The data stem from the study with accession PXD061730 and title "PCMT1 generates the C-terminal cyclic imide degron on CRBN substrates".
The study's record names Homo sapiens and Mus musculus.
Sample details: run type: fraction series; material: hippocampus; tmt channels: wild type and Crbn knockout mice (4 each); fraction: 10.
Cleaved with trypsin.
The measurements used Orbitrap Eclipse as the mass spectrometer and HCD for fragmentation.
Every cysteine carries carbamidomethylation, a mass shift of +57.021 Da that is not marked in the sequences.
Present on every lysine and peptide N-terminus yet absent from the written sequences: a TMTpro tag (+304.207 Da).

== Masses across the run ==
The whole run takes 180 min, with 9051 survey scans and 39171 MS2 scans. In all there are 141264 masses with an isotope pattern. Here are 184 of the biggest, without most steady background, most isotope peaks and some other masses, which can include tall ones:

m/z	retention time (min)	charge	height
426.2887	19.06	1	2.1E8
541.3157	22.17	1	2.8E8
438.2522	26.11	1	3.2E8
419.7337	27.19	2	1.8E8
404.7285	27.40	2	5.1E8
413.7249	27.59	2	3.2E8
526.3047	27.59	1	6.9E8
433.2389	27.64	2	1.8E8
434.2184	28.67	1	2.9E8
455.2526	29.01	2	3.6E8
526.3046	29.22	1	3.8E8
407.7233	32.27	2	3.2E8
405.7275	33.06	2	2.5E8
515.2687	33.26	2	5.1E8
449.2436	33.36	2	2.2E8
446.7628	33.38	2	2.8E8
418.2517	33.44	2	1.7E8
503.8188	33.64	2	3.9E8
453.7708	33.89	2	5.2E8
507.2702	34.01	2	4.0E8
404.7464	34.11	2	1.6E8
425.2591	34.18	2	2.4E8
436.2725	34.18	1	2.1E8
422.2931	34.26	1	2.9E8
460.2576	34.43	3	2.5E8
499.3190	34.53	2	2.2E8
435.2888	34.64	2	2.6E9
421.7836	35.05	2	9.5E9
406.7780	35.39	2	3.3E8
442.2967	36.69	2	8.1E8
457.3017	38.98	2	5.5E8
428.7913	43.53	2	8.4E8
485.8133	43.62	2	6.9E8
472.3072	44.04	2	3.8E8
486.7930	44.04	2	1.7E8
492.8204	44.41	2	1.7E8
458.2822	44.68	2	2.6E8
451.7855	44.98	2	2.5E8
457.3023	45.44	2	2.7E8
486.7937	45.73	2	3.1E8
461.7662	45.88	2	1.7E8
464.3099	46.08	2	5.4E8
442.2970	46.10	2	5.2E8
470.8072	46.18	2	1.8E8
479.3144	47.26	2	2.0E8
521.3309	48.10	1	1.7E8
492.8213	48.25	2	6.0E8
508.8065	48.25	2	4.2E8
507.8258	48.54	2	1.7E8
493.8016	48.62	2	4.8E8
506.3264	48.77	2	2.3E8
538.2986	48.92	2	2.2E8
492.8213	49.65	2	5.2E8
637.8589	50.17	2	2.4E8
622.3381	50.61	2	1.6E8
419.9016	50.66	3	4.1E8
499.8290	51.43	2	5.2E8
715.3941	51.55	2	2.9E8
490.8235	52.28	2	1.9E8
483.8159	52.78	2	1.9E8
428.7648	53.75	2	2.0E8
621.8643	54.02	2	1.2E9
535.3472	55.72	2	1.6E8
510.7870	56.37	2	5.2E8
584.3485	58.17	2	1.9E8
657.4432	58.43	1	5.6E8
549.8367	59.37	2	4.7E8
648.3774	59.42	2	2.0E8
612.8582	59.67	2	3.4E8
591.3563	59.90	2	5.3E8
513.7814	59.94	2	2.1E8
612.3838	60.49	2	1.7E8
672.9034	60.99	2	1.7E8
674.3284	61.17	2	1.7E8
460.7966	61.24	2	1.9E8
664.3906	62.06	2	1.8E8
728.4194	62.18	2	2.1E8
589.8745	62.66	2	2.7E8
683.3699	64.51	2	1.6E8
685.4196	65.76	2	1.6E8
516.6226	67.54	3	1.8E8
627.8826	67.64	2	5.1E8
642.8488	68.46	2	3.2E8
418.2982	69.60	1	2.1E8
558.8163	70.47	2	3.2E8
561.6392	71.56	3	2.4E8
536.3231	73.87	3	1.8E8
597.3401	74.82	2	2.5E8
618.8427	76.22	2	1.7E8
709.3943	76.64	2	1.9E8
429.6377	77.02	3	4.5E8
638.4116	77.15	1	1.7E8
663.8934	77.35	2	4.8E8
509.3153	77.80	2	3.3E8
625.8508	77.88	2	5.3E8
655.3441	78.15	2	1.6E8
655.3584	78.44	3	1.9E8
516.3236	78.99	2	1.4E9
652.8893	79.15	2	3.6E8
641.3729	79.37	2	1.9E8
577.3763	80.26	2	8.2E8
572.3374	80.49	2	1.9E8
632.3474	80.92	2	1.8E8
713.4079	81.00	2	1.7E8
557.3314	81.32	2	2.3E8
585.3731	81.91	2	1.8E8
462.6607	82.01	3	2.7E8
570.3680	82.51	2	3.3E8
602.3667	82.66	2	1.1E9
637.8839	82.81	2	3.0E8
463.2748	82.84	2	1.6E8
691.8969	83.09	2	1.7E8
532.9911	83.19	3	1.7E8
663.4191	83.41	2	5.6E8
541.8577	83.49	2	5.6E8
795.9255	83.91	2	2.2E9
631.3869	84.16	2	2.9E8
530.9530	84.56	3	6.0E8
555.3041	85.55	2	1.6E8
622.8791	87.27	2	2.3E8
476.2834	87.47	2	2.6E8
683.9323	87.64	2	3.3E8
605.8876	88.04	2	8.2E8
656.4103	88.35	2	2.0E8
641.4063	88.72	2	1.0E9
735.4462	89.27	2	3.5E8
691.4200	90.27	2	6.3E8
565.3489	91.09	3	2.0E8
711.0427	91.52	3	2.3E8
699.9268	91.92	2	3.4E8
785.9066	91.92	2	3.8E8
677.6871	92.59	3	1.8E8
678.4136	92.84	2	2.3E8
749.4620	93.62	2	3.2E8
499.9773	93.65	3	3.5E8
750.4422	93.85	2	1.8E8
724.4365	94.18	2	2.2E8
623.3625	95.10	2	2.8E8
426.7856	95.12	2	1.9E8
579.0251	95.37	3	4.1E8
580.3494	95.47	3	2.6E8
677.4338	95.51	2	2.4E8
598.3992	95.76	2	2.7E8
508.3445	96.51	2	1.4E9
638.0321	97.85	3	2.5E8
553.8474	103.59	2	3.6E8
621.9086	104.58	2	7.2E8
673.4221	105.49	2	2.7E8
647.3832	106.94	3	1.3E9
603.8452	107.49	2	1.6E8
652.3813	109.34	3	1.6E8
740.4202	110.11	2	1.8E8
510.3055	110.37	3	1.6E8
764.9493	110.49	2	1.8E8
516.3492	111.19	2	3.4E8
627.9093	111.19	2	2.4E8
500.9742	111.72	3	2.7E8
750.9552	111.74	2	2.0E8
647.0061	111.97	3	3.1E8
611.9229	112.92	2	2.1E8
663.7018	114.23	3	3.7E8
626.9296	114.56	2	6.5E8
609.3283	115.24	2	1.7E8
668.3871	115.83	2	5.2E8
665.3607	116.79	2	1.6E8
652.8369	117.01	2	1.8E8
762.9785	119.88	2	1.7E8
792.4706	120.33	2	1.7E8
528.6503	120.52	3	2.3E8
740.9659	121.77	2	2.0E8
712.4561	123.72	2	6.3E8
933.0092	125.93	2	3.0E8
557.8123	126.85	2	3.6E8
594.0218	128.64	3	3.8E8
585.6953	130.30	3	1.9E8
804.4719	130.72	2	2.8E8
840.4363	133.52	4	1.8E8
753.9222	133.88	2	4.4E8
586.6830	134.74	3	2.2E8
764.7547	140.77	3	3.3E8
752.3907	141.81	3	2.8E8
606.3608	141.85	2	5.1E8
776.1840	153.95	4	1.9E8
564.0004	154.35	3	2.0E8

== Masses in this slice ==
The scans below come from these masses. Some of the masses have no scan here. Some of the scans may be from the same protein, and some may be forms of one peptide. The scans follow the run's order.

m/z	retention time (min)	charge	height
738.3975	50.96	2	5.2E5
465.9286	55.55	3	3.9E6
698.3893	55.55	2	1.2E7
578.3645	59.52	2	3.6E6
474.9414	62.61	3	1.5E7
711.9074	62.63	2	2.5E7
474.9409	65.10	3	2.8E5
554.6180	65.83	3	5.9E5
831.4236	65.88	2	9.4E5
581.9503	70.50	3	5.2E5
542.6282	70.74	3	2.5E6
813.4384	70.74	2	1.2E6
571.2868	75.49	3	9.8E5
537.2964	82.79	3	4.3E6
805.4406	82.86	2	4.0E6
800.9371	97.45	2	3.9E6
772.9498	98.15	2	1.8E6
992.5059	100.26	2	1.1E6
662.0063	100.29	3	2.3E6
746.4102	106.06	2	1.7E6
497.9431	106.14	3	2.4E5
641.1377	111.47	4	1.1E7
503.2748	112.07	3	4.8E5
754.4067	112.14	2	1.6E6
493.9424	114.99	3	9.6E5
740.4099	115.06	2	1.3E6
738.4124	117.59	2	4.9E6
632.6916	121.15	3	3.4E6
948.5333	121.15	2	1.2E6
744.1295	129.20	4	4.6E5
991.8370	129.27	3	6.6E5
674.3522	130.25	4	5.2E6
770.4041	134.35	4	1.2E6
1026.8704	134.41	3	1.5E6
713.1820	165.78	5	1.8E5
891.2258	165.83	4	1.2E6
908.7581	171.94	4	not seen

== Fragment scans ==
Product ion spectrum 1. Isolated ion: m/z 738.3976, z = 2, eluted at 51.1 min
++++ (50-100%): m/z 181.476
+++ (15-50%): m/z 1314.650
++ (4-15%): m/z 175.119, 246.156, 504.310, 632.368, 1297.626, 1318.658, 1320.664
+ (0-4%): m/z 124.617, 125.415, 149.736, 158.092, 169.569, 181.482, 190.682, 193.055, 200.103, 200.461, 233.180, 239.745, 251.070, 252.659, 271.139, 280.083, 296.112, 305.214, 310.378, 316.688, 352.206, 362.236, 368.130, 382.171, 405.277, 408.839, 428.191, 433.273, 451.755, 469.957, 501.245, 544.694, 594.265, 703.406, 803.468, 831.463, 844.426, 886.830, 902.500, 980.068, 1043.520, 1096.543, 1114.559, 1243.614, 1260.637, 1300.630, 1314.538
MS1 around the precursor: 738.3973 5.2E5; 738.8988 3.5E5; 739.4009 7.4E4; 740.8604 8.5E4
Match: GAAQAQAQAEAR
Estimated probability: 99%
Lower-ranked matches: none close
What each peak is: 158.092 (y1-NH3), 175.119 (y1), 246.156 (y2), 305.214 (whole tag), 362.236 (b1), 405.277 (a2), 433.273 (b2), 504.310 (b3), 632.368 (b4), 703.406 (b5), 803.468 (a6), 831.463 (b6), 844.426 (y8), 902.500 (b7), 1043.520 (y10), 1096.543 (y11-H2O), 1114.559 (y11)

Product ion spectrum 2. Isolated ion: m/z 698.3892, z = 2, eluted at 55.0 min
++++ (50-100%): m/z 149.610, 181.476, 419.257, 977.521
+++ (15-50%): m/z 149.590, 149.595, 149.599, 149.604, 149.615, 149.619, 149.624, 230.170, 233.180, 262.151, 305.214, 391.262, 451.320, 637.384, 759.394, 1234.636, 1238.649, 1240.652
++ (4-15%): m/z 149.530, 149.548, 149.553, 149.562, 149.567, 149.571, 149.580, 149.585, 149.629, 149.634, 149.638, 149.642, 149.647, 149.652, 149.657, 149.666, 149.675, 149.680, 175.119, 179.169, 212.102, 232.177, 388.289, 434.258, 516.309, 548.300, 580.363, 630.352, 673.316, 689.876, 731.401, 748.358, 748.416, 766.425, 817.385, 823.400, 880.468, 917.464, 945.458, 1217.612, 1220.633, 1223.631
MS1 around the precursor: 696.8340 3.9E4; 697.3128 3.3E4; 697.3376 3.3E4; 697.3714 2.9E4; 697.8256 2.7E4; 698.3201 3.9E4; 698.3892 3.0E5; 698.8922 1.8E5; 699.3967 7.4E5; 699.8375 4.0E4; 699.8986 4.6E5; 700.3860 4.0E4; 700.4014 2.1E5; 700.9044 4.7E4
Match: NPNEGEK
Estimated probability: 99%
Lower-ranked matches: none close
What each peak is: 305.214 (whole tag), 391.262 (a1), 419.257 (b1), 451.320 (y1), 516.309 (b2), 580.363 (y2), 630.352 (b3), 637.384 (y3), 689.876 (precursor-NH3^2), 731.401 (a4), 748.416 (y4-H2O), 759.394 (b4), 766.425 (y4), 880.468 (y5), 917.464 (a6), 945.458 (b6), 977.521 (y6)

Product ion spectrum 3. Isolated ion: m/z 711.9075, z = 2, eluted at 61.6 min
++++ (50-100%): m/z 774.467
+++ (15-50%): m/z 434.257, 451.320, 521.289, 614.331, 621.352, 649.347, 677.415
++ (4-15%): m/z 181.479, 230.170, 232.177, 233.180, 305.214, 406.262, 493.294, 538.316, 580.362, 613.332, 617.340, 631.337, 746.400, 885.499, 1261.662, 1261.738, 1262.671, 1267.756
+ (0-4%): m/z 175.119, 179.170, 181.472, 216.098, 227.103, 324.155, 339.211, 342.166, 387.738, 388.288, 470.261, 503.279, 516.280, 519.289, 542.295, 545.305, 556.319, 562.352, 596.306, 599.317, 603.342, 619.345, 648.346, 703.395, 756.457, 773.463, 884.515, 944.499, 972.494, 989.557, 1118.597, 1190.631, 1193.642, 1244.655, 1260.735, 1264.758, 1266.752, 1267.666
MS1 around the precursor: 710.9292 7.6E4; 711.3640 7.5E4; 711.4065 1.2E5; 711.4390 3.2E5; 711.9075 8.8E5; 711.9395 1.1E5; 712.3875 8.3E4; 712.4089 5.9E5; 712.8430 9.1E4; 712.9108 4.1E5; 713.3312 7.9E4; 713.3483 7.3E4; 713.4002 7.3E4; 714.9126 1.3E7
Match: ESQPPEK
Estimated probability: 99%
Lower-ranked matches: none close
What each peak is: 216.098 (int. SQ), 227.103 (int. PE), 305.214 (whole tag), 324.155 (int. PPE), 387.738 (y4^2), 406.262 (a1), 434.257 (b1), 451.320 (y1), 493.294 (a2), 503.279 (b2-H2O), 521.289 (b2), 562.352 (y2-H2O), 580.362 (y2), 621.352 (a3), 631.337 (b3-H2O), 649.347 (b3), 677.415 (y3), 703.395 (precursor-NH3^2), 746.400 (b4), 756.457 (y4-H2O), 774.467 (y4), 884.515 (y5-H2O), 885.499 (y5-NH3), 944.499 (a6), 972.494 (b6), 989.557 (y6)

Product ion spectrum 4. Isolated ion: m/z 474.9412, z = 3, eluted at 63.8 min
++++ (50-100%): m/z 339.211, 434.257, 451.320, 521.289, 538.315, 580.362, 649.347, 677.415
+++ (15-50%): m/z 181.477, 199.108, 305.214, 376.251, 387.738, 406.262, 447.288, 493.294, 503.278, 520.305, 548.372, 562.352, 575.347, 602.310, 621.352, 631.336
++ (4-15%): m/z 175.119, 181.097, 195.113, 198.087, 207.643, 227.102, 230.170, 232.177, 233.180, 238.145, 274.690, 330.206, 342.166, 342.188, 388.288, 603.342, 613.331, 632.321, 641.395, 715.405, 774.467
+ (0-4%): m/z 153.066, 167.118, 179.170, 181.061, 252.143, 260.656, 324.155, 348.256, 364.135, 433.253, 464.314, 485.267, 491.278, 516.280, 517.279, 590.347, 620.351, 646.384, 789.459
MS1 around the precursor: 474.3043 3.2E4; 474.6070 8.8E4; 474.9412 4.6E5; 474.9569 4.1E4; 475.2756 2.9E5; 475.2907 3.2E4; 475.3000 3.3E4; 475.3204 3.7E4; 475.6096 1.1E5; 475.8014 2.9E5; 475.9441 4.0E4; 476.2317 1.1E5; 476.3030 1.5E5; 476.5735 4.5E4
The same neutral mass as scan 3, at another charge, but 2 min later. Recurring here: scan 3's b1, b2, b3, y1, y2, y3, y4 and y4^2.
Match: ESQPPEK
Estimated probability: 98%
Lower-ranked matches: none close
What each peak is: 167.118 (int. PP-CO), 195.113 (int. PP), 199.108 (int. PE-CO), 227.102 (int. PE), 305.214 (whole tag), 324.155 (int. PPE), 330.206 (y3-H2O^2), 339.211 (y3^2), 387.738 (y4^2), 406.262 (a1), 434.257 (b1), 451.320 (y1), 493.294 (a2), 503.278 (b2-H2O), 521.289 (b2), 562.352 (y2-H2O), 580.362 (y2), 621.352 (a3), 631.336 (b3-H2O), 632.321 (b3-NH3), 649.347 (b3), 677.415 (y3), 774.467 (y4)

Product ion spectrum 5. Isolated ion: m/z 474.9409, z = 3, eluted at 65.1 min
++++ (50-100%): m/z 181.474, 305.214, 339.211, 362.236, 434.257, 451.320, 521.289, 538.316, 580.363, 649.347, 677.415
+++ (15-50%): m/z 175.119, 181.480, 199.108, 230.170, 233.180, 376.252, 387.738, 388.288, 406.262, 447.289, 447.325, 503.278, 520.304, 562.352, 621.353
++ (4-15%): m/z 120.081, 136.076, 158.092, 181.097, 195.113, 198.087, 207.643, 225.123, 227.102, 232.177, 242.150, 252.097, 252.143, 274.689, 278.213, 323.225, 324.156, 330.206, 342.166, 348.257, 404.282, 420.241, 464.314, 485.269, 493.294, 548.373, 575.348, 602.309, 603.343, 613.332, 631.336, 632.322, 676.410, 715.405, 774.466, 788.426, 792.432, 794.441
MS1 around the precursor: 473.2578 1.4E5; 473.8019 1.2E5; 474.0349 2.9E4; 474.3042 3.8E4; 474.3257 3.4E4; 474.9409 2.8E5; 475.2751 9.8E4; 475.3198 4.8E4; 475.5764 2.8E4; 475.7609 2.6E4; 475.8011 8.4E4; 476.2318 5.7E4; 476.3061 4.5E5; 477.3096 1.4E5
The same neutral mass as scan 3, at another charge, but 4 min later. Shared peaks include that scan's b1, b2, b3, y1, y2, y3, y4 and y4^2.
Match: ESQPPEK
Estimated probability: 98%
Lower-ranked matches: none close
What each peak is: 195.113 (int. PP), 199.108 (int. PE-CO), 227.102 (int. PE), 305.214 (whole tag), 324.156 (int. PPE), 330.206 (y3-H2O^2), 339.211 (y3^2), 387.738 (y4^2), 406.262 (a1), 434.257 (b1), 451.320 (y1), 493.294 (a2), 503.278 (b2-H2O), 521.289 (b2), 562.352 (y2-H2O), 580.363 (y2), 621.353 (a3), 631.336 (b3-H2O), 632.322 (b3-NH3), 649.347 (b3), 677.415 (y3), 774.466 (y4)

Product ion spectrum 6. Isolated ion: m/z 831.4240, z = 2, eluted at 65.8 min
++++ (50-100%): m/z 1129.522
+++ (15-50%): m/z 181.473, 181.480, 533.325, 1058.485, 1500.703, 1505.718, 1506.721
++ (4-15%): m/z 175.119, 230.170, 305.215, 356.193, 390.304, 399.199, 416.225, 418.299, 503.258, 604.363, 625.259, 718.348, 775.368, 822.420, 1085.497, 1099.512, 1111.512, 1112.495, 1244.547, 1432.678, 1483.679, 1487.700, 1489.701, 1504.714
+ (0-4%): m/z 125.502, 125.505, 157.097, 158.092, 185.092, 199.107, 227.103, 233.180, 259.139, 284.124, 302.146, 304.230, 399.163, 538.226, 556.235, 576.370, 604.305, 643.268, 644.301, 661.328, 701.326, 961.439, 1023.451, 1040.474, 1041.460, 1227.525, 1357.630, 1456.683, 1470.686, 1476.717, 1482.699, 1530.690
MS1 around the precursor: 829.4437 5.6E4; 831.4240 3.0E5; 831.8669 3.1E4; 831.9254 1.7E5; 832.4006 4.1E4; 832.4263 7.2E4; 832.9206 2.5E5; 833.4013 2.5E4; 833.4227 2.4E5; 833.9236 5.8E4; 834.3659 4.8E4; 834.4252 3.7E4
Match: LDAPEGGGGTSPSGR
Estimated probability: 99%
Lower-ranked matches: none close
What each peak is: 157.097 (int. SP-CO), 158.092 (y1-NH3), 175.119 (y1), 185.092 (int. SP), 199.107 (int. PE-CO), 227.103 (int. PE), 284.124 (int. DAP), 302.146 (y3-NH3), 305.215 (whole tag), 390.304 (a1), 399.199 (y4-NH3), 416.225 (y4), 418.299 (b1), 503.258 (y5), 533.325 (b2), 576.370 (a3), 604.305 (y6), 604.363 (b3), 644.301 (y7-NH3), 661.328 (y7), 701.326 (y8-NH3), 718.348 (y8), 775.368 (y9), 822.420 (precursor-H2O^2), 961.439 (y11), 1040.474 (y12-H2O), 1041.460 (y12-NH3), 1058.485 (y12), 1111.512 (y13-H2O), 1112.495 (y13-NH3), 1129.522 (y13), 1227.525 (y14-NH3), 1244.547 (y14)

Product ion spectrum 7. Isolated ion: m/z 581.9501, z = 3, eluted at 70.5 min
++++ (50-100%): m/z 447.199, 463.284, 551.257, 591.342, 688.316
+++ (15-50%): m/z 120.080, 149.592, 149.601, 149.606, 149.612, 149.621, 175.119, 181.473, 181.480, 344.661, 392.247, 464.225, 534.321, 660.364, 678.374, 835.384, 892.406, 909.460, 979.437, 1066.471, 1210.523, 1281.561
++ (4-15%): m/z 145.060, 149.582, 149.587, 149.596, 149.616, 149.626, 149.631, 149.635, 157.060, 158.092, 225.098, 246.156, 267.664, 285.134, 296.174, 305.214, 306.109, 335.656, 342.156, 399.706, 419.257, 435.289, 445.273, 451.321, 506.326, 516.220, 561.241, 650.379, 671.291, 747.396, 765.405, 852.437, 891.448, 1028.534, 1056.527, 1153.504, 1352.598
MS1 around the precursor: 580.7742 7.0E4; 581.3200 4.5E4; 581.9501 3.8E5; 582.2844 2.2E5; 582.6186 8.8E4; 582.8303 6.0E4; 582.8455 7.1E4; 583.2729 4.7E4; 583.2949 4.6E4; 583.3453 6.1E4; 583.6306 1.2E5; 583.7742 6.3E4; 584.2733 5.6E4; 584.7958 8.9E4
Match: SAAGSSSGFHSW[+31.9898]AR
Estimated probability: 90%
Lower-ranked matches: none close
What each peak is: 120.080 (imm F), 145.060 (int. GS), 158.092 (y1-NH3), 175.119 (y1), 225.098 (int. HS), 246.156 (y2), 285.134 (int. FH), 305.214 (whole tag), 306.109 (int. SW[+31.9898]), 335.656 (y5-H2O^2), 342.156 (int. GFH), 344.661 (y5^2), 392.247 (b1), 435.289 (a2), 445.273 (b2-H2O), 447.199 (y3-NH3), 463.284 (b2), 464.225 (y3), 506.326 (a3), 534.321 (b3), 551.257 (y4), 591.342 (b4), 650.379 (a5), 660.364 (b5-H2O), 671.291 (y5-NH3), 678.374 (b5), 688.316 (y5), 747.396 (b6-H2O), 765.405 (b6), 835.384 (y6), 852.437 (b7), 891.448 (b8-H2O), 892.406 (y7), 909.460 (b8), 979.437 (y8), 1028.534 (a9), 1056.527 (b9), 1066.471 (y9), 1153.504 (y10), 1210.523 (y11), 1281.561 (y12), 1352.598 (y13)

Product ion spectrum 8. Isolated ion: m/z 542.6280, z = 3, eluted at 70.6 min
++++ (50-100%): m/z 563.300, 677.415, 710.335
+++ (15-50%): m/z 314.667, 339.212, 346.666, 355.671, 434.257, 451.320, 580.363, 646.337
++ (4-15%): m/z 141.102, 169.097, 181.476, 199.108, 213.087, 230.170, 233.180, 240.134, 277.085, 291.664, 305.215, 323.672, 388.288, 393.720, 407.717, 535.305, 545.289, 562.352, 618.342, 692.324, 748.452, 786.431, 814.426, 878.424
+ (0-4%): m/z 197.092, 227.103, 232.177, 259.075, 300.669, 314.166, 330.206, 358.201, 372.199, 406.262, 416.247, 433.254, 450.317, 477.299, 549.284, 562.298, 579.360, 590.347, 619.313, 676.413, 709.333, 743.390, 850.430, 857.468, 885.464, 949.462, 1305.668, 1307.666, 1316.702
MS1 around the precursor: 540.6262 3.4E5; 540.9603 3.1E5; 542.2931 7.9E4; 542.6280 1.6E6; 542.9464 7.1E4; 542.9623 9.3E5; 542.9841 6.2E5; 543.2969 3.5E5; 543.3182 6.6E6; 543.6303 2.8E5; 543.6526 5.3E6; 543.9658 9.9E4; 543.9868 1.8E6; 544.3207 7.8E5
Match: EEM[+15.9949]PAAPEK
Estimated probability: 99%
Lower-ranked matches: none close
What each peak is: 141.102 (int. PA-CO), 169.097 (int. PA), 199.108 (int. PE-CO), 227.103 (int. PE), 240.134 (int. PAA), 259.075 (int. EM[+15.9949]-H2O), 277.085 (int. EM[+15.9949]), 305.215 (whole tag), 330.206 (y3-H2O^2), 339.212 (y3^2), 406.262 (a1), 434.257 (b1), 451.320 (y1), 535.305 (a2), 545.289 (b2-H2O), 562.352 (y2-H2O), 563.300 (b2), 580.363 (y2), 646.337 (b3-CH4SO), 677.415 (y3), 692.324 (b3-H2O), 710.335 (b3), 743.390 (b4-CH4SO), 748.452 (y4), 814.426 (b5-CH4SO), 850.430 (a5), 878.424 (b5), 885.464 (b6-CH4SO), 949.462 (b6)

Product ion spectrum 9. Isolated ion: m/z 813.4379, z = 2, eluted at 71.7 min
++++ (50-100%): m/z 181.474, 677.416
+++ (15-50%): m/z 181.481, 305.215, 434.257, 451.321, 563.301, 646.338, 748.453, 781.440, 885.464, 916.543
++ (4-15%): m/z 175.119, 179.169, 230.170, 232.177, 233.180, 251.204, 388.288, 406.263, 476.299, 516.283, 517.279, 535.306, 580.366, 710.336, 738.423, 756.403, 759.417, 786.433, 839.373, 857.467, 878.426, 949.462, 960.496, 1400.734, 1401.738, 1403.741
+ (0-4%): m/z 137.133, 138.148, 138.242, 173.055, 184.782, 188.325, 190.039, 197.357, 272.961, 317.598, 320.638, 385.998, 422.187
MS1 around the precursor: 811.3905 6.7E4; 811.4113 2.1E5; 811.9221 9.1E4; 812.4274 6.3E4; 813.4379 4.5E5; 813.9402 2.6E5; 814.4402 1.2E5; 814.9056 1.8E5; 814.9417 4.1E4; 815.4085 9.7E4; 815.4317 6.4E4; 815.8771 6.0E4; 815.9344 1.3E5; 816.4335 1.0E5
The same neutral mass as scan 8, at another charge. Recurring here: that scan's b2, b3, b5, b6, y1, y2, y3 and y4.
Match: EEM[+15.9949]PAAPEK
Estimated probability: 99%
Lower-ranked matches: none close
What each peak is: 305.215 (whole tag), 406.263 (a1), 434.257 (b1), 451.321 (y1), 535.306 (a2), 563.301 (b2), 580.366 (y2), 646.338 (b3-CH4SO), 677.416 (y3), 710.336 (b3), 748.453 (y4), 781.440 (precursor-CH4SO^2), 878.426 (b5), 885.464 (b6-CH4SO), 916.543 (y6), 949.462 (b6)

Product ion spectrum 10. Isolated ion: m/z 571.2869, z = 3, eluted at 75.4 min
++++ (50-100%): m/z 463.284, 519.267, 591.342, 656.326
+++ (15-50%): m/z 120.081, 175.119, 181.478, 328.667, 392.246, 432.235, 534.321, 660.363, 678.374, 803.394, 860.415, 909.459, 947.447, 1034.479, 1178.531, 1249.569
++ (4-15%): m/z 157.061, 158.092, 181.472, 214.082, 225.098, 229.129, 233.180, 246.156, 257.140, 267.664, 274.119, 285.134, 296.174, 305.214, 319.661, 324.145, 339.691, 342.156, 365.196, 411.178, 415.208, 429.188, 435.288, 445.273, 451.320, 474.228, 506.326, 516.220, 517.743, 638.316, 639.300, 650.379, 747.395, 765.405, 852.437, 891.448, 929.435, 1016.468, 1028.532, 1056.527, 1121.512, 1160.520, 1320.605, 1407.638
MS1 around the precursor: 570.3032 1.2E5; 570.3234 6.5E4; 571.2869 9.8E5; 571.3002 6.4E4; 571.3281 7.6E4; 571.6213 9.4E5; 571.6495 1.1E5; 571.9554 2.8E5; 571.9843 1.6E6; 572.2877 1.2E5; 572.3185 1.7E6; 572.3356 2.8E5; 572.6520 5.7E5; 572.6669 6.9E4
Compared with scan 7, the neutral mass is about 31.99 Da lighter. Shared peaks include scan 7's b4, b5, b6, b7, b8, b9, y1 and y2. Moved by the same mass, divided by the ion's charge: that scan's y3 to 432.235, y4 to 519.267, y5 to 656.326, y5^2 to 328.667, y6 to 803.394.
Match: SAAGSSSGFHSWAR
Estimated probability: 99%
Lower-ranked matches: none close
What each peak is: 120.081 (imm F), 158.092 (y1-NH3), 175.119 (y1), 225.098 (int. HS), 229.129 (y2-NH3), 246.156 (y2), 257.140 (int. FH-CO), 274.119 (int. SW), 285.134 (int. FH), 305.214 (whole tag), 319.661 (y5-H2O^2), 328.667 (y5^2), 342.156 (int. GFH), 392.246 (b1), 411.178 (int. HSW), 415.208 (y3-NH3), 429.188 (int. SGFH), 432.235 (y3), 435.288 (a2), 445.273 (b2-H2O), 463.284 (b2), 474.228 (y8^2), 506.326 (a3), 517.743 (y9^2), 519.267 (y4), 534.321 (b3), 591.342 (b4), 638.316 (y5-H2O), 639.300 (y5-NH3), 650.379 (a5), 656.326 (y5), 660.363 (b5-H2O), 678.374 (b5), 747.395 (b6-H2O), 765.405 (b6), 803.394 (y6), 852.437 (b7), 860.415 (y7), 891.448 (b8-H2O), 909.459 (b8), 929.435 (y8-H2O), 947.447 (y8), 1016.468 (y9-H2O), 1028.532 (a9), 1034.479 (y9), 1056.527 (b9), 1121.512 (y10), 1160.520 (y11-H2O), 1178.531 (y11), 1249.569 (y12), 1320.605 (y13)

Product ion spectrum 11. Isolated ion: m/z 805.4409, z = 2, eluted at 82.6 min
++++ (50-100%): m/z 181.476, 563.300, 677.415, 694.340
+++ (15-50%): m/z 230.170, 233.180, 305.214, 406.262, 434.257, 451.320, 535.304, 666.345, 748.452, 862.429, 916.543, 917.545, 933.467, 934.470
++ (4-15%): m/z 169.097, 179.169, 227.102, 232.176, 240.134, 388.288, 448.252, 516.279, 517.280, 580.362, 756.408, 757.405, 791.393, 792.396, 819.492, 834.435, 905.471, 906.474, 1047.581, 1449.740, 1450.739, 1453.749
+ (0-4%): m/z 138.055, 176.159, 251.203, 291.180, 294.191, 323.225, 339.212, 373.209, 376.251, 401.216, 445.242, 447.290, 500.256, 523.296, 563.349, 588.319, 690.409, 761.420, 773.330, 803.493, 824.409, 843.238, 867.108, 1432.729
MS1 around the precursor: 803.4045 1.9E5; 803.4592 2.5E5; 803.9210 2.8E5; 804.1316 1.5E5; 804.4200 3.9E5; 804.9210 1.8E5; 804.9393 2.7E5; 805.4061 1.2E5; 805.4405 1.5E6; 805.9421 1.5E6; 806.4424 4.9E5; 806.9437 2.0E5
Against scan 9, this peptide measures about 15.99 Da lighter. Shared peaks include scan 9's b1, b2, y1, y2, y3, y4 and y6. Shifted by that mass: scan 9's b3 to 694.340, b5 to 862.429, b6 to 933.467.
Match: EEMPAAPEK
Estimated probability: 99%
Lower-ranked matches: none close
What each peak is: 169.097 (int. PA), 227.102 (int. PE), 240.134 (int. PAA), 305.214 (whole tag), 406.262 (a1), 434.257 (b1), 451.320 (y1), 535.304 (a2), 563.300 (b2), 580.362 (y2), 666.345 (a3), 677.415 (y3), 694.340 (b3), 748.452 (y4), 791.393 (b4), 792.396 (b4+i), 819.492 (y5), 834.435 (a5), 862.429 (b5), 905.471 (a6), 916.543 (y6), 933.467 (b6), 1047.581 (y7)

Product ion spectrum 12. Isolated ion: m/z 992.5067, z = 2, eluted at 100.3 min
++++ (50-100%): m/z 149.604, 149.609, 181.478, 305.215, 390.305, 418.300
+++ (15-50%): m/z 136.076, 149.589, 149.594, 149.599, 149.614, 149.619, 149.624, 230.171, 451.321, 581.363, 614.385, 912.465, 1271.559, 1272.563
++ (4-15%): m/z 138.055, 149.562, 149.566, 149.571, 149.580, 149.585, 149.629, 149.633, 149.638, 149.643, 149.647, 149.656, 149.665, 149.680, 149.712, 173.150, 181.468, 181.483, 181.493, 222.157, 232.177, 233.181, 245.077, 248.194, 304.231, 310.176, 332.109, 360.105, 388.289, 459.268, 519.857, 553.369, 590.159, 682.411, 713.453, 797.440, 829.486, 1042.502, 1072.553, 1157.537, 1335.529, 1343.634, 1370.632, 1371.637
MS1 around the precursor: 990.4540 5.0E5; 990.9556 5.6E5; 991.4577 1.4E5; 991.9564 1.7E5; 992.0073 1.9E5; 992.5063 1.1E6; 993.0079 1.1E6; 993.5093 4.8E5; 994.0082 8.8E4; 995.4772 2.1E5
Match: LYTDDEDDVYK
Estimated probability: 99%
Lower-ranked matches: none close
What each peak is: 136.076 (imm Y), 305.215 (whole tag), 332.109 (int. TDD), 360.105 (int. DDE), 390.305 (a1), 418.300 (b1), 451.321 (y1), 553.369 (a2), 581.363 (b2), 614.385 (y2), 682.411 (b3), 713.453 (y3), 797.440 (b4), 912.465 (b5), 1072.553 (y6), 1271.559 (b8), 1272.563 (b8+i), 1370.632 (b9), 1371.637 (b9+i)

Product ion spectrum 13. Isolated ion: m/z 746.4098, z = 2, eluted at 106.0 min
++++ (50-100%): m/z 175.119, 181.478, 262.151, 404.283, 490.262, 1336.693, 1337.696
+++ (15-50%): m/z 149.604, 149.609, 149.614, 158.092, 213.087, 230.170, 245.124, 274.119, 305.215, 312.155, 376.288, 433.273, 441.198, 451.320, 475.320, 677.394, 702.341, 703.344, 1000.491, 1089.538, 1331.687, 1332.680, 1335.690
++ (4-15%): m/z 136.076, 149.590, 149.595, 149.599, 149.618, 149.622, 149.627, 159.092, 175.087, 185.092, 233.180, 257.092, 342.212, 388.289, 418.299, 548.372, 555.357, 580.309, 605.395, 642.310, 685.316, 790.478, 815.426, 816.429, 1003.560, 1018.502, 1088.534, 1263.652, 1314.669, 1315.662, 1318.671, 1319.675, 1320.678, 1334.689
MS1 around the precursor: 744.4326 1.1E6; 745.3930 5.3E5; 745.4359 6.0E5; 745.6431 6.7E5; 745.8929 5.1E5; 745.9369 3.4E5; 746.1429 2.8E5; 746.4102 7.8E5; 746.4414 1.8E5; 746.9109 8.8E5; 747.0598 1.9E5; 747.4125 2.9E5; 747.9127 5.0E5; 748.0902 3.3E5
Match: VAW[+15.9949]IPDVESR
Estimated probability: 90%
Lower-ranked matches: none close
What each peak is: 158.092 (y1-NH3), 159.092 (imm W), 175.119 (y1), 245.124 (y2-NH3), 262.151 (y2), 305.215 (whole tag), 312.155 (int. PDV), 376.288 (a1), 404.283 (b1), 441.198 (int. PDVE), 475.320 (b2), 490.262 (y4), 677.394 (b3), 685.316 (y6-NH3), 702.341 (y6), 790.478 (b4), 815.426 (y7), 816.429 (y7+i), 1088.534 (y9)

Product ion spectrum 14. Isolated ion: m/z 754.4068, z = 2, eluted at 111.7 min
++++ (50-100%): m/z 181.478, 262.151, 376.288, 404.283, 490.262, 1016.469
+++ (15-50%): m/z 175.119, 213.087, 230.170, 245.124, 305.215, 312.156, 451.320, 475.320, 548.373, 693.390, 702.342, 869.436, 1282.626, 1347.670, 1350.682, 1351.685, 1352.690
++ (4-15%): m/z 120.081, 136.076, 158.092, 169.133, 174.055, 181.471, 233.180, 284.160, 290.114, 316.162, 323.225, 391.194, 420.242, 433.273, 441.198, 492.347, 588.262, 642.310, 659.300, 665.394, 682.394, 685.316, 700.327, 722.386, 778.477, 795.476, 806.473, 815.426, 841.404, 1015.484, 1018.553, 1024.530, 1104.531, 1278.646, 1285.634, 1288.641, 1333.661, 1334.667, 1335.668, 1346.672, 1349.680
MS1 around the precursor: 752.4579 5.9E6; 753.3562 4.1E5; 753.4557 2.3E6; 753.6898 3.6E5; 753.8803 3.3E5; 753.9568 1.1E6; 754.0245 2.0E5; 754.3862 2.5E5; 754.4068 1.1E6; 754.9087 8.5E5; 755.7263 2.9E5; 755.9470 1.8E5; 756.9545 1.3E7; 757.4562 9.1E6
Relative to scan 13, this peptide measures about 15.99 Da heavier. The peaks in common include scan 13's b1, b2, y1, y2, y4, y6 and y7. Shifted by that mass: scan 13's b3 to 693.390, b4 to 806.473, y9 to 1104.531.
Match: VAW[+31.9898]IPDVESR
Estimated probability: 90%
Lower-ranked matches: none close
What each peak is: 158.092 (y1-NH3), 175.119 (y1), 213.087 (int. PD), 245.124 (y2-NH3), 262.151 (y2), 290.114 (int. AW[+31.9898]), 305.215 (whole tag), 312.156 (int. PDV), 376.288 (a1), 391.194 (y3), 404.283 (b1), 441.198 (int. PDVE), 475.320 (b2), 490.262 (y4), 588.262 (y5-NH3), 665.394 (a3), 685.316 (y6-NH3), 693.390 (b3), 702.342 (y6), 778.477 (a4), 806.473 (b4), 815.426 (y7), 1015.484 (y8-H2O), 1016.469 (y8-NH3), 1018.553 (b6), 1104.531 (y9)

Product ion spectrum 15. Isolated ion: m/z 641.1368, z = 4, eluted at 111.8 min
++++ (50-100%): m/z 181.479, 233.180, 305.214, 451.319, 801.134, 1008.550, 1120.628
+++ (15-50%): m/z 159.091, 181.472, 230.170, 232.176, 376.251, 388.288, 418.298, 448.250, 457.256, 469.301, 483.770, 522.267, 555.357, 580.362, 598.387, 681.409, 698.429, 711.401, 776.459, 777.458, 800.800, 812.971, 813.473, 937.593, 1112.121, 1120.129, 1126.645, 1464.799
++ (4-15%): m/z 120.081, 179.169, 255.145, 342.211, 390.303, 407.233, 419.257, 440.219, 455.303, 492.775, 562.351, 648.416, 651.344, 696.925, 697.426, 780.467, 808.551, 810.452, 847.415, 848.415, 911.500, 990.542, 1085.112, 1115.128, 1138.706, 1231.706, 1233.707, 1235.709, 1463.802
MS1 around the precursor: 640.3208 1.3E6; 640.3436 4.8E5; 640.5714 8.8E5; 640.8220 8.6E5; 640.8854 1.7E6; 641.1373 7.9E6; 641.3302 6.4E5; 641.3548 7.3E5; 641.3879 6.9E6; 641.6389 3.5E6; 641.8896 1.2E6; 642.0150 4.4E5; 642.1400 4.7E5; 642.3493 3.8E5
Match: AKEPSKPTETEK
Estimated probability: 99%
Lower-ranked matches: none close
What each peak is: 305.214 (whole tag), 376.251 (b1), 451.319 (y1), 469.301 (b3^2), 562.351 (y2-H2O), 580.362 (y2), 681.409 (y3), 808.551 (b2), 810.452 (y4), 812.971 (y9^2), 813.473 (y9^2+i), 911.500 (y5), 937.593 (b3), 990.542 (y6-H2O), 1008.550 (y6)

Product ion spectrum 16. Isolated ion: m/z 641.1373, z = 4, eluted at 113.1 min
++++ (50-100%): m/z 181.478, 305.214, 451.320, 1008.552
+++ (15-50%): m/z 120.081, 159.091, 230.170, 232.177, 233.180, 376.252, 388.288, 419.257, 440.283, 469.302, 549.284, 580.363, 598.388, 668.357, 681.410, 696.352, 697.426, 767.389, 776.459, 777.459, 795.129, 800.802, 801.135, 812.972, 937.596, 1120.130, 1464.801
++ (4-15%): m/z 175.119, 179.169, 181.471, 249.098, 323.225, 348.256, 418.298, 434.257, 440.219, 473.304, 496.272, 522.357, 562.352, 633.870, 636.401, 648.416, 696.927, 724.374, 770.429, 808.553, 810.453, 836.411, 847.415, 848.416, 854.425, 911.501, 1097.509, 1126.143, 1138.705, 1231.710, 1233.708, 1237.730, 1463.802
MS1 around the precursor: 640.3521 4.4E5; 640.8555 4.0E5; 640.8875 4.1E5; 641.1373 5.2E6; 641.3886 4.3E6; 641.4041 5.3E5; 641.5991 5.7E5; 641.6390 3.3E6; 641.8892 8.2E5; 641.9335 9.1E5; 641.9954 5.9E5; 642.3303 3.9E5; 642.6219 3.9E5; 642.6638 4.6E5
Same precursor as scan 15. Recurring here: scan 15's b3^2, y1, y2, y3, y4, y5, y6 and y9^2.
Match: AKEPSKPTETEK
Estimated probability: 99%
Lower-ranked matches: none close
What each peak is: 305.214 (whole tag), 348.256 (a1), 376.252 (b1), 451.320 (y1), 469.302 (b3^2), 496.272 (y6-NH3^2), 562.352 (y2-H2O), 580.363 (y2), 681.410 (y3), 808.553 (b2), 810.453 (y4), 812.972 (y9^2), 911.501 (y5), 937.596 (b3), 1008.552 (y6)

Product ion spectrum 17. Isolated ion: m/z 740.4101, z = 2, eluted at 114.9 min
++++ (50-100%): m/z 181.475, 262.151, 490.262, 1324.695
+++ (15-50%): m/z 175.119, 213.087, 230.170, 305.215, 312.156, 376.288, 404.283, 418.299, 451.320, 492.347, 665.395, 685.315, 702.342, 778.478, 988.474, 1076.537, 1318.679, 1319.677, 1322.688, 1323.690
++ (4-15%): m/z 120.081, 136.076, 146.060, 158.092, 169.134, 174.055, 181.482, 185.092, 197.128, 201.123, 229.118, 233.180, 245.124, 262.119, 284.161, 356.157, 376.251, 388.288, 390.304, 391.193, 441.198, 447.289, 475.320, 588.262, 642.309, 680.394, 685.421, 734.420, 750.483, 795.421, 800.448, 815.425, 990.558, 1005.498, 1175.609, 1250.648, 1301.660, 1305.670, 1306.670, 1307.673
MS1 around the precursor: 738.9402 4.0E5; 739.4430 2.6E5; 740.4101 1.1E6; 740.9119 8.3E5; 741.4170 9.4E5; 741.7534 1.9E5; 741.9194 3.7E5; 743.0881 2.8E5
Relative to scan 13, the neutral mass is about 12.00 Da lighter. Shared peaks include that scan's b1, b2, y1, y2, y4, y6 and y7. Shifted by that mass: scan 13's b3 to 665.395, b4 to 778.478, y9 to 1076.537.
Match: VAW[+3.9949]IPDVESR
Estimated probability: 90%
Lower-ranked matches: none close
What each peak is: 158.092 (y1-NH3), 175.119 (y1), 185.092 (int. PD-CO), 201.123 (int. VE-CO), 213.087 (int. PD), 229.118 (int. VE), 245.124 (y2-NH3), 262.119 (int. AW[+3.9949]), 262.151 (y2), 305.215 (whole tag), 312.156 (int. PDV), 376.288 (a1), 391.193 (y3), 404.283 (b1), 441.198 (int. PDVE), 475.320 (b2), 490.262 (y4), 588.262 (y5-NH3), 665.395 (b3), 685.315 (y6-NH3), 702.342 (y6), 750.483 (a4), 778.478 (b4), 815.425 (y7), 988.474 (y8-NH3), 990.558 (b6), 1005.498 (y8), 1076.537 (y9)

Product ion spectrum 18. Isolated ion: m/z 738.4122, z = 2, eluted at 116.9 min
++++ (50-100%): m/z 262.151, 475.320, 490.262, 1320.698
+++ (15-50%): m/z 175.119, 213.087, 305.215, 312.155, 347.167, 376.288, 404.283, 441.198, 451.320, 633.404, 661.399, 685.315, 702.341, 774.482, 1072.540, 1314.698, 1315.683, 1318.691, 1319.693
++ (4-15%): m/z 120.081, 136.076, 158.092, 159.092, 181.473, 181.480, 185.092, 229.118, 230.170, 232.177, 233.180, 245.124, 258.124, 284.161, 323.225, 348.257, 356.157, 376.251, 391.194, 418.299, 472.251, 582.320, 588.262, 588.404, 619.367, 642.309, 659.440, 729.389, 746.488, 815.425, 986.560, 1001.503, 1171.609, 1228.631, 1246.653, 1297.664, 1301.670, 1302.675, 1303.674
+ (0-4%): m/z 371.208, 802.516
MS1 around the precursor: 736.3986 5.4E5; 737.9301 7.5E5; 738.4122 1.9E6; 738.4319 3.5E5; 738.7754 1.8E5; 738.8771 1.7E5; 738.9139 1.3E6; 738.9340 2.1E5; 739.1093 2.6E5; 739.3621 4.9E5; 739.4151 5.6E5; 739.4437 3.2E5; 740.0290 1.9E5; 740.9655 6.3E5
Relative to scan 17, this peptide measures about 4.00 Da lighter. The peaks in common include scan 17's b1, b2, y1, y2, y3, y4, y6 and y7. Moved by the same mass: that scan's b3 to 661.399, b4 to 774.482, b6 to 986.560, y8 to 1001.503, y9 to 1072.540.
Match: VAWIPDVESR
Estimated probability: 99%
Lower-ranked matches: none close
What each peak is: 158.092 (y1-NH3), 159.092 (imm W), 175.119 (y1), 185.092 (int. PD-CO), 213.087 (int. PD), 229.118 (int. VE), 245.124 (y2-NH3), 258.124 (int. AW), 262.151 (y2), 305.215 (whole tag), 312.155 (int. PDV), 371.208 (int. AWI), 376.288 (a1), 391.194 (y3), 404.283 (b1), 441.198 (int. PDVE), 472.251 (y4-H2O), 475.320 (b2), 490.262 (y4), 588.262 (y5-NH3), 633.404 (a3), 661.399 (b3), 685.315 (y6-NH3), 702.341 (y6), 746.488 (a4), 774.482 (b4), 815.425 (y7), 986.560 (b6), 1001.503 (y8), 1072.540 (y9)

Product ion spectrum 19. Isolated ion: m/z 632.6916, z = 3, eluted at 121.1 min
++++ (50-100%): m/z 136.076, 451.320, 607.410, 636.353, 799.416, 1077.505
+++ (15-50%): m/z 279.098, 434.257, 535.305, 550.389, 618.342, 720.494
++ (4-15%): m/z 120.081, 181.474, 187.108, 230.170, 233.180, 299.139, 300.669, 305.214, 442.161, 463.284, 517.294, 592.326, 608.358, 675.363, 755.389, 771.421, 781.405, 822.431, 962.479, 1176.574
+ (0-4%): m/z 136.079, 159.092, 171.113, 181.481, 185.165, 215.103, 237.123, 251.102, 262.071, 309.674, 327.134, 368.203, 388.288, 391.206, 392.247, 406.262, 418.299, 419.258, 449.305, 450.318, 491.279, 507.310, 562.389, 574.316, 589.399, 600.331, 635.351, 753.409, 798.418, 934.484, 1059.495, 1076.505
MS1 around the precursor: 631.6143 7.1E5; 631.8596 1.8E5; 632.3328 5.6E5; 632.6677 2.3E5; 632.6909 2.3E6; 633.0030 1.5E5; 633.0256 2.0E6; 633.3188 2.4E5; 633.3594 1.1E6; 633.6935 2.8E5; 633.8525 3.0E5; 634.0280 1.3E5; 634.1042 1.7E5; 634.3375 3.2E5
Match: ETTYYDVLGVK
Estimated probability: 99%
Lower-ranked matches: none close
What each peak is: 136.076 (imm Y), 171.113 (int. LG), 187.108 (int. DV-CO), 215.103 (int. DV), 251.102 (int. YD-CO), 279.098 (int. YD), 299.139 (int. YY-CO), 305.214 (whole tag), 327.134 (int. YY), 406.262 (a1), 434.257 (b1), 442.161 (int. YYD), 451.320 (y1), 507.310 (a2), 517.294 (b2-H2O), 535.305 (b2), 550.389 (y2), 589.399 (y3-H2O), 607.410 (y3), 608.358 (a3), 618.342 (b3-H2O), 636.353 (b3), 720.494 (y4), 771.421 (a4), 781.405 (b4-H2O), 799.416 (b4), 934.484 (a5), 962.479 (b5), 1059.495 (b6-H2O), 1077.505 (b6), 1176.574 (b7)

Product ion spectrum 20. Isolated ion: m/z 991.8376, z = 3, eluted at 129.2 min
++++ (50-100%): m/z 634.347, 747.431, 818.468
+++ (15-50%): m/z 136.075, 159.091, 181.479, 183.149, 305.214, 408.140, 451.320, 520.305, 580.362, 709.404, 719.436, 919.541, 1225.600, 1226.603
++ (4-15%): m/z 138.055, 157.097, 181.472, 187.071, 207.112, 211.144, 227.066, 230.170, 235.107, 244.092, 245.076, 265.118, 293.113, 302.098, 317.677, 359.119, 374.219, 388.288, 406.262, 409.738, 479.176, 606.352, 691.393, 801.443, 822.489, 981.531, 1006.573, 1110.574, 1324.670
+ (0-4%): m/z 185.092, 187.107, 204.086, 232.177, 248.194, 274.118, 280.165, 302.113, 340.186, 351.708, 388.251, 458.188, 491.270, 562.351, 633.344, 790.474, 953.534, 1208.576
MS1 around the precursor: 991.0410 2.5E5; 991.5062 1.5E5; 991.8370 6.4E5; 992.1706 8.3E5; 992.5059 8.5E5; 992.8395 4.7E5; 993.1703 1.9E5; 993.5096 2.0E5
Match: TNNIAYEDVVGGEDWSPIEEK
Estimated probability: 99%
Lower-ranked matches: none close
What each peak is: 136.075 (imm Y), 157.097 (int. VG), 159.091 (imm W), 183.149 (int. PI-CO), 185.092 (int. SP), 187.071 (int. GE), 207.112 (int. AY-CO), 211.144 (int. PI), 227.066 (int. ED-H2O), 235.107 (int. AY), 244.092 (int. GGE), 245.076 (int. ED), 265.118 (int. YE-CO), 274.118 (int. WS), 293.113 (int. YE), 302.098 (int. GED), 302.113 (int. DW), 305.214 (whole tag), 340.186 (int. PIE), 359.119 (int. GGED), 406.262 (b1), 408.140 (int. YED), 451.320 (y1), 479.176 (int. AYED), 520.305 (b2), 562.351 (y2-H2O), 580.362 (y2), 606.352 (a3), 634.347 (b3), 691.393 (y3-H2O), 709.404 (y3), 719.436 (a4), 747.431 (b4), 790.474 (a5), 801.443 (b5-NH3), 818.468 (b5), 822.489 (y4), 919.541 (y5), 953.534 (a6), 981.531 (b6), 1006.573 (y6), 1110.574 (b7), 1208.576 (b8-NH3), 1225.600 (b8), 1226.603 (b8+i), 1324.670 (b9)

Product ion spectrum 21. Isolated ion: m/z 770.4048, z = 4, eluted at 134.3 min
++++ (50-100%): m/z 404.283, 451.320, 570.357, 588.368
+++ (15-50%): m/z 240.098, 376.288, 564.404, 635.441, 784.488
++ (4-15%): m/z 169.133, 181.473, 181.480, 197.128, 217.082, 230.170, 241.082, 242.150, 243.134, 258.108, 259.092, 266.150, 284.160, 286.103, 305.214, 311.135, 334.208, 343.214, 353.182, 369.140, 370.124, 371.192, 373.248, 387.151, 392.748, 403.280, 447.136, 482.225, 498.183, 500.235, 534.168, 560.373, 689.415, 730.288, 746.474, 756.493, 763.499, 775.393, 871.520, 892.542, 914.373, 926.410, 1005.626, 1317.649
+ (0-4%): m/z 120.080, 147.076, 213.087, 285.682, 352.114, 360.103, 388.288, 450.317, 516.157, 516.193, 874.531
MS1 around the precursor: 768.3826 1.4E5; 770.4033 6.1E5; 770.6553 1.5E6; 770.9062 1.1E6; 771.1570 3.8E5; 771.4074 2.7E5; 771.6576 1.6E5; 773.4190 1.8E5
Match: VPSPVSSEDDLQEEEQLEQAIK
Estimated probability: 99%
Lower-ranked matches: none close
What each peak is: 169.133 (int. PV-CO), 197.128 (int. PV), 217.082 (int. SE), 240.098 (int. QE-H2O), 241.082 (int. EE-H2O), 242.150 (int. LQ), 243.134 (int. LE), 258.108 (int. QE), 259.092 (int. EE), 266.150 (int. SPV-H2O), 284.160 (int. SPV), 305.214 (whole tag), 353.182 (int. LQE-H2O), 360.103 (int. EDD), 369.140 (int. QEE-H2O), 371.192 (int. LQE), 376.288 (a1), 387.151 (int. QEE), 404.283 (b1), 447.136 (int. SEDD), 451.320 (y1), 500.235 (int. LQEE), 516.193 (int. QEEE), 560.373 (a3), 564.404 (y2), 570.357 (b3-H2O), 588.368 (b3), 635.441 (y3), 746.474 (y4-NH3), 756.493 (a5), 763.499 (y4), 784.488 (b5), 871.520 (b6), 874.531 (y5-H2O), 892.542 (y5), 1005.626 (y6), 1317.649 (b10)

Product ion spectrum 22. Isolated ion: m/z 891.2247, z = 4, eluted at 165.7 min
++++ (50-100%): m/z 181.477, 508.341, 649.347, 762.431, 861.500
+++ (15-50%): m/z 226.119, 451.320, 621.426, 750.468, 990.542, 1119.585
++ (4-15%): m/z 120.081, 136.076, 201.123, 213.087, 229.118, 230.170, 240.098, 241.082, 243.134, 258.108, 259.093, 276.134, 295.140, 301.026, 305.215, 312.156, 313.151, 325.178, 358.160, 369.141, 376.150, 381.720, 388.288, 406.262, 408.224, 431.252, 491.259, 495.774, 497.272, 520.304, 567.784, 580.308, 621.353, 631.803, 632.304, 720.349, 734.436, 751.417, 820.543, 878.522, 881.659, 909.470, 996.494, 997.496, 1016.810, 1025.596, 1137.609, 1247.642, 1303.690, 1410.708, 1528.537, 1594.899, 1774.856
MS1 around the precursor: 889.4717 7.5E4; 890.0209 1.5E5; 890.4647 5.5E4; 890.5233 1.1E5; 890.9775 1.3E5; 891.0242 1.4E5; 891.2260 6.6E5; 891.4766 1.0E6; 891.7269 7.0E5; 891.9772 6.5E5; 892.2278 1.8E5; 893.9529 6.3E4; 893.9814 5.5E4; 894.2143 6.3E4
Match: TNEIVEEQYTPQSLATLESVFQELGK
Estimated probability: 99%
Lower-ranked matches: none close
What each peak is: 120.081 (imm F), 136.076 (imm Y), 201.123 (int. SL), 226.119 (int. PQ), 229.118 (int. VE), 240.098 (int. EQ-H2O), 241.082 (int. EE-H2O), 243.134 (int. EI), 258.108 (int. EQ), 259.093 (int. EE), 276.134 (int. FQ), 295.140 (int. PQS-H2O), 305.215 (whole tag), 313.151 (int. PQS), 358.160 (int. VEE), 406.262 (b1), 431.252 (y5-NH3^2), 451.320 (y1), 497.272 (int. PQSLA), 508.341 (y2), 520.304 (b2), 621.353 (a3), 621.426 (y3), 649.347 (b3), 734.436 (a4), 750.468 (y4), 762.431 (b4), 861.500 (b5), 878.522 (y5), 990.542 (b6), 1025.596 (y6), 1119.585 (b7), 1247.642 (b8), 1410.708 (b9)

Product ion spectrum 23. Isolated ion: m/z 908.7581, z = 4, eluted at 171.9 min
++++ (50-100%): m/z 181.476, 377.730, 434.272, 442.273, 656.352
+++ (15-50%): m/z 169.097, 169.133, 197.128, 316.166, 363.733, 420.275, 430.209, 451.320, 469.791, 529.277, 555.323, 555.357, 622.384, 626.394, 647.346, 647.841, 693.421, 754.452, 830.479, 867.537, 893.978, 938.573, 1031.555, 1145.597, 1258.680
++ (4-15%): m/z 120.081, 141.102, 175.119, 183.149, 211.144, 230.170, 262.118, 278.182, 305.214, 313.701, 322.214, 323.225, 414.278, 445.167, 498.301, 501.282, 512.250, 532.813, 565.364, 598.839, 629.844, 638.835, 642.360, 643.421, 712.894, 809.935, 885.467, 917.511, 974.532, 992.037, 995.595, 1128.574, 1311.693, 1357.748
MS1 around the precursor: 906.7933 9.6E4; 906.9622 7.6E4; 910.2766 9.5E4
Match: HIADLAGNPEVILPVPAFNVINGGSHAGNK via the M+2 peak
Estimated probability: 60%
Lower-ranked matches: HIADLAGNPDLILPVPAFNVINGGSHAGNK via the M+2 peak [25%]
Another sequence also explains some of the peaks.
What each peak is (first sequence): 120.081 (imm F), 278.182 (b2^2), 305.214 (whole tag), 313.701 (b3^2), 316.166 (int. PAF), 414.278 (a1), 430.209 (int. PAFN), 442.273 (b1), 451.320 (y1), 529.277 (int. PAFNV), 555.357 (b2), 565.364 (y2), 622.384 (y3), 626.394 (b3), 629.844 (y10^2), 642.360 (int. PAFNVI), 693.421 (y4), 809.935 (y13^2), 830.479 (y5), 885.467 (y15-NH3^2), 893.978 (y15^2), 917.511 (y6), 974.532 (y7), 992.037 (y17^2), 1031.555 (y8), 1128.574 (y9-NH3), 1145.597 (y9), 1258.680 (y10), 1357.748 (y11)

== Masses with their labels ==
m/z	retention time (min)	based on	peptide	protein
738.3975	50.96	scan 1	GAAQAQAQAEAR	Nefh
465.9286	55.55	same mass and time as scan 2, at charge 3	NPNEGEK	Dnaja1
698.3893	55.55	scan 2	NPNEGEK	Dnaja1
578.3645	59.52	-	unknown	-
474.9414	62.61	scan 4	ESQPPEK	Nefh (or a close relative)
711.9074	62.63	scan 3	ESQPPEK	Nefh (or a close relative)
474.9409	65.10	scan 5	ESQPPEK	Nefh (or a close relative)
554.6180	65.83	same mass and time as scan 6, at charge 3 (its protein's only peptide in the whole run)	LDAPEGGGGTSPSGR	Pcdh7 (rests on one peptide)
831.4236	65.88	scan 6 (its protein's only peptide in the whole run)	LDAPEGGGGTSPSGR	Pcdh7 (rests on one peptide)
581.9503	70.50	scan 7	SAAGSSSGFHSW[+31.9898]AR	Nefh
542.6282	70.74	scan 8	EEM[+15.9949]PAAPEK	Nefh
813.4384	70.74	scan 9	EEM[+15.9949]PAAPEK	Nefh
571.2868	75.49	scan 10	SAAGSSSGFHSWAR	Nefh
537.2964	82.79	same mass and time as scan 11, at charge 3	EEMPAAPEK	Nefh
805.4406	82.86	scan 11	EEMPAAPEK	Nefh
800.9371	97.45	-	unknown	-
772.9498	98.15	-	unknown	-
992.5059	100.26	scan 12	LYTDDEDDVYK	Scg2
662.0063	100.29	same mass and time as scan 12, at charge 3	LYTDDEDDVYK	Scg2
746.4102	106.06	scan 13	VAW[+15.9949]IPDVESR	Scg2
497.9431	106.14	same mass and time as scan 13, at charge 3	VAW[+15.9949]IPDVESR	Scg2
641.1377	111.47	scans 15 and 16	AKEPSKPTETEK	Nefh
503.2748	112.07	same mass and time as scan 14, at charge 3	VAW[+31.9898]IPDVESR	Scg2
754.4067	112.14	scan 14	VAW[+31.9898]IPDVESR	Scg2
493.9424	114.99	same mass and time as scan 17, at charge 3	VAW[+3.9949]IPDVESR	Scg2
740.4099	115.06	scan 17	VAW[+3.9949]IPDVESR	Scg2
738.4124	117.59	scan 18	VAWIPDVESR	Scg2
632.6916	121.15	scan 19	ETTYYDVLGVK	Dnaja1
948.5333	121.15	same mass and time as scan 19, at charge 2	ETTYYDVLGVK	Dnaja1
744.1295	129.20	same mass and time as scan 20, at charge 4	TNNIAYEDVVGGEDWSPIEEK	Scg2
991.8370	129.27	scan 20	TNNIAYEDVVGGEDWSPIEEK	Scg2
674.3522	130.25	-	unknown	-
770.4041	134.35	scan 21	VPSPVSSEDDLQEEEQLEQAIK	Scg2
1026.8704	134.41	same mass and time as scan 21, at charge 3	VPSPVSSEDDLQEEEQLEQAIK	Scg2
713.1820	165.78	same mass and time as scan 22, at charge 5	TNEIVEEQYTPQSLATLESVFQELGK	Scg2
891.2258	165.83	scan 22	TNEIVEEQYTPQSLATLESVFQELGK	Scg2
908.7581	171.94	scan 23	HIADLAGNPEVILPVPAFNVINGGSHAGNK via the M+2 peak (uncertain)	Eno1, if the peptide is right

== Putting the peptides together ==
- Scans 1, 3, 4, 5, 7, 8, 9, 10, 11, 15 and 16: 5 peptides of Neurofilament heavy polypeptide (Nefh, P19246). These scans cover residues 39-52, 247-258, 997-1008, 1012-1020 and 1073-1079 of its 1090 residues. 1 of the peptides could also come from a close relative.
- Scans 2 and 19: 2 peptides of DnaJ homolog subfamily A member 1 (Dnaja1, P63037). These scans cover residues 4-14 and 38-44 of its 397 residues.
- Scans 12, 13, 14, 17, 18, 20, 21 and 22: 5 peptides of Secretogranin-2 (Scg2, Q03517). These scans cover residues 184-209, 227-258, 483-492 and 527-548 of its 617 residues.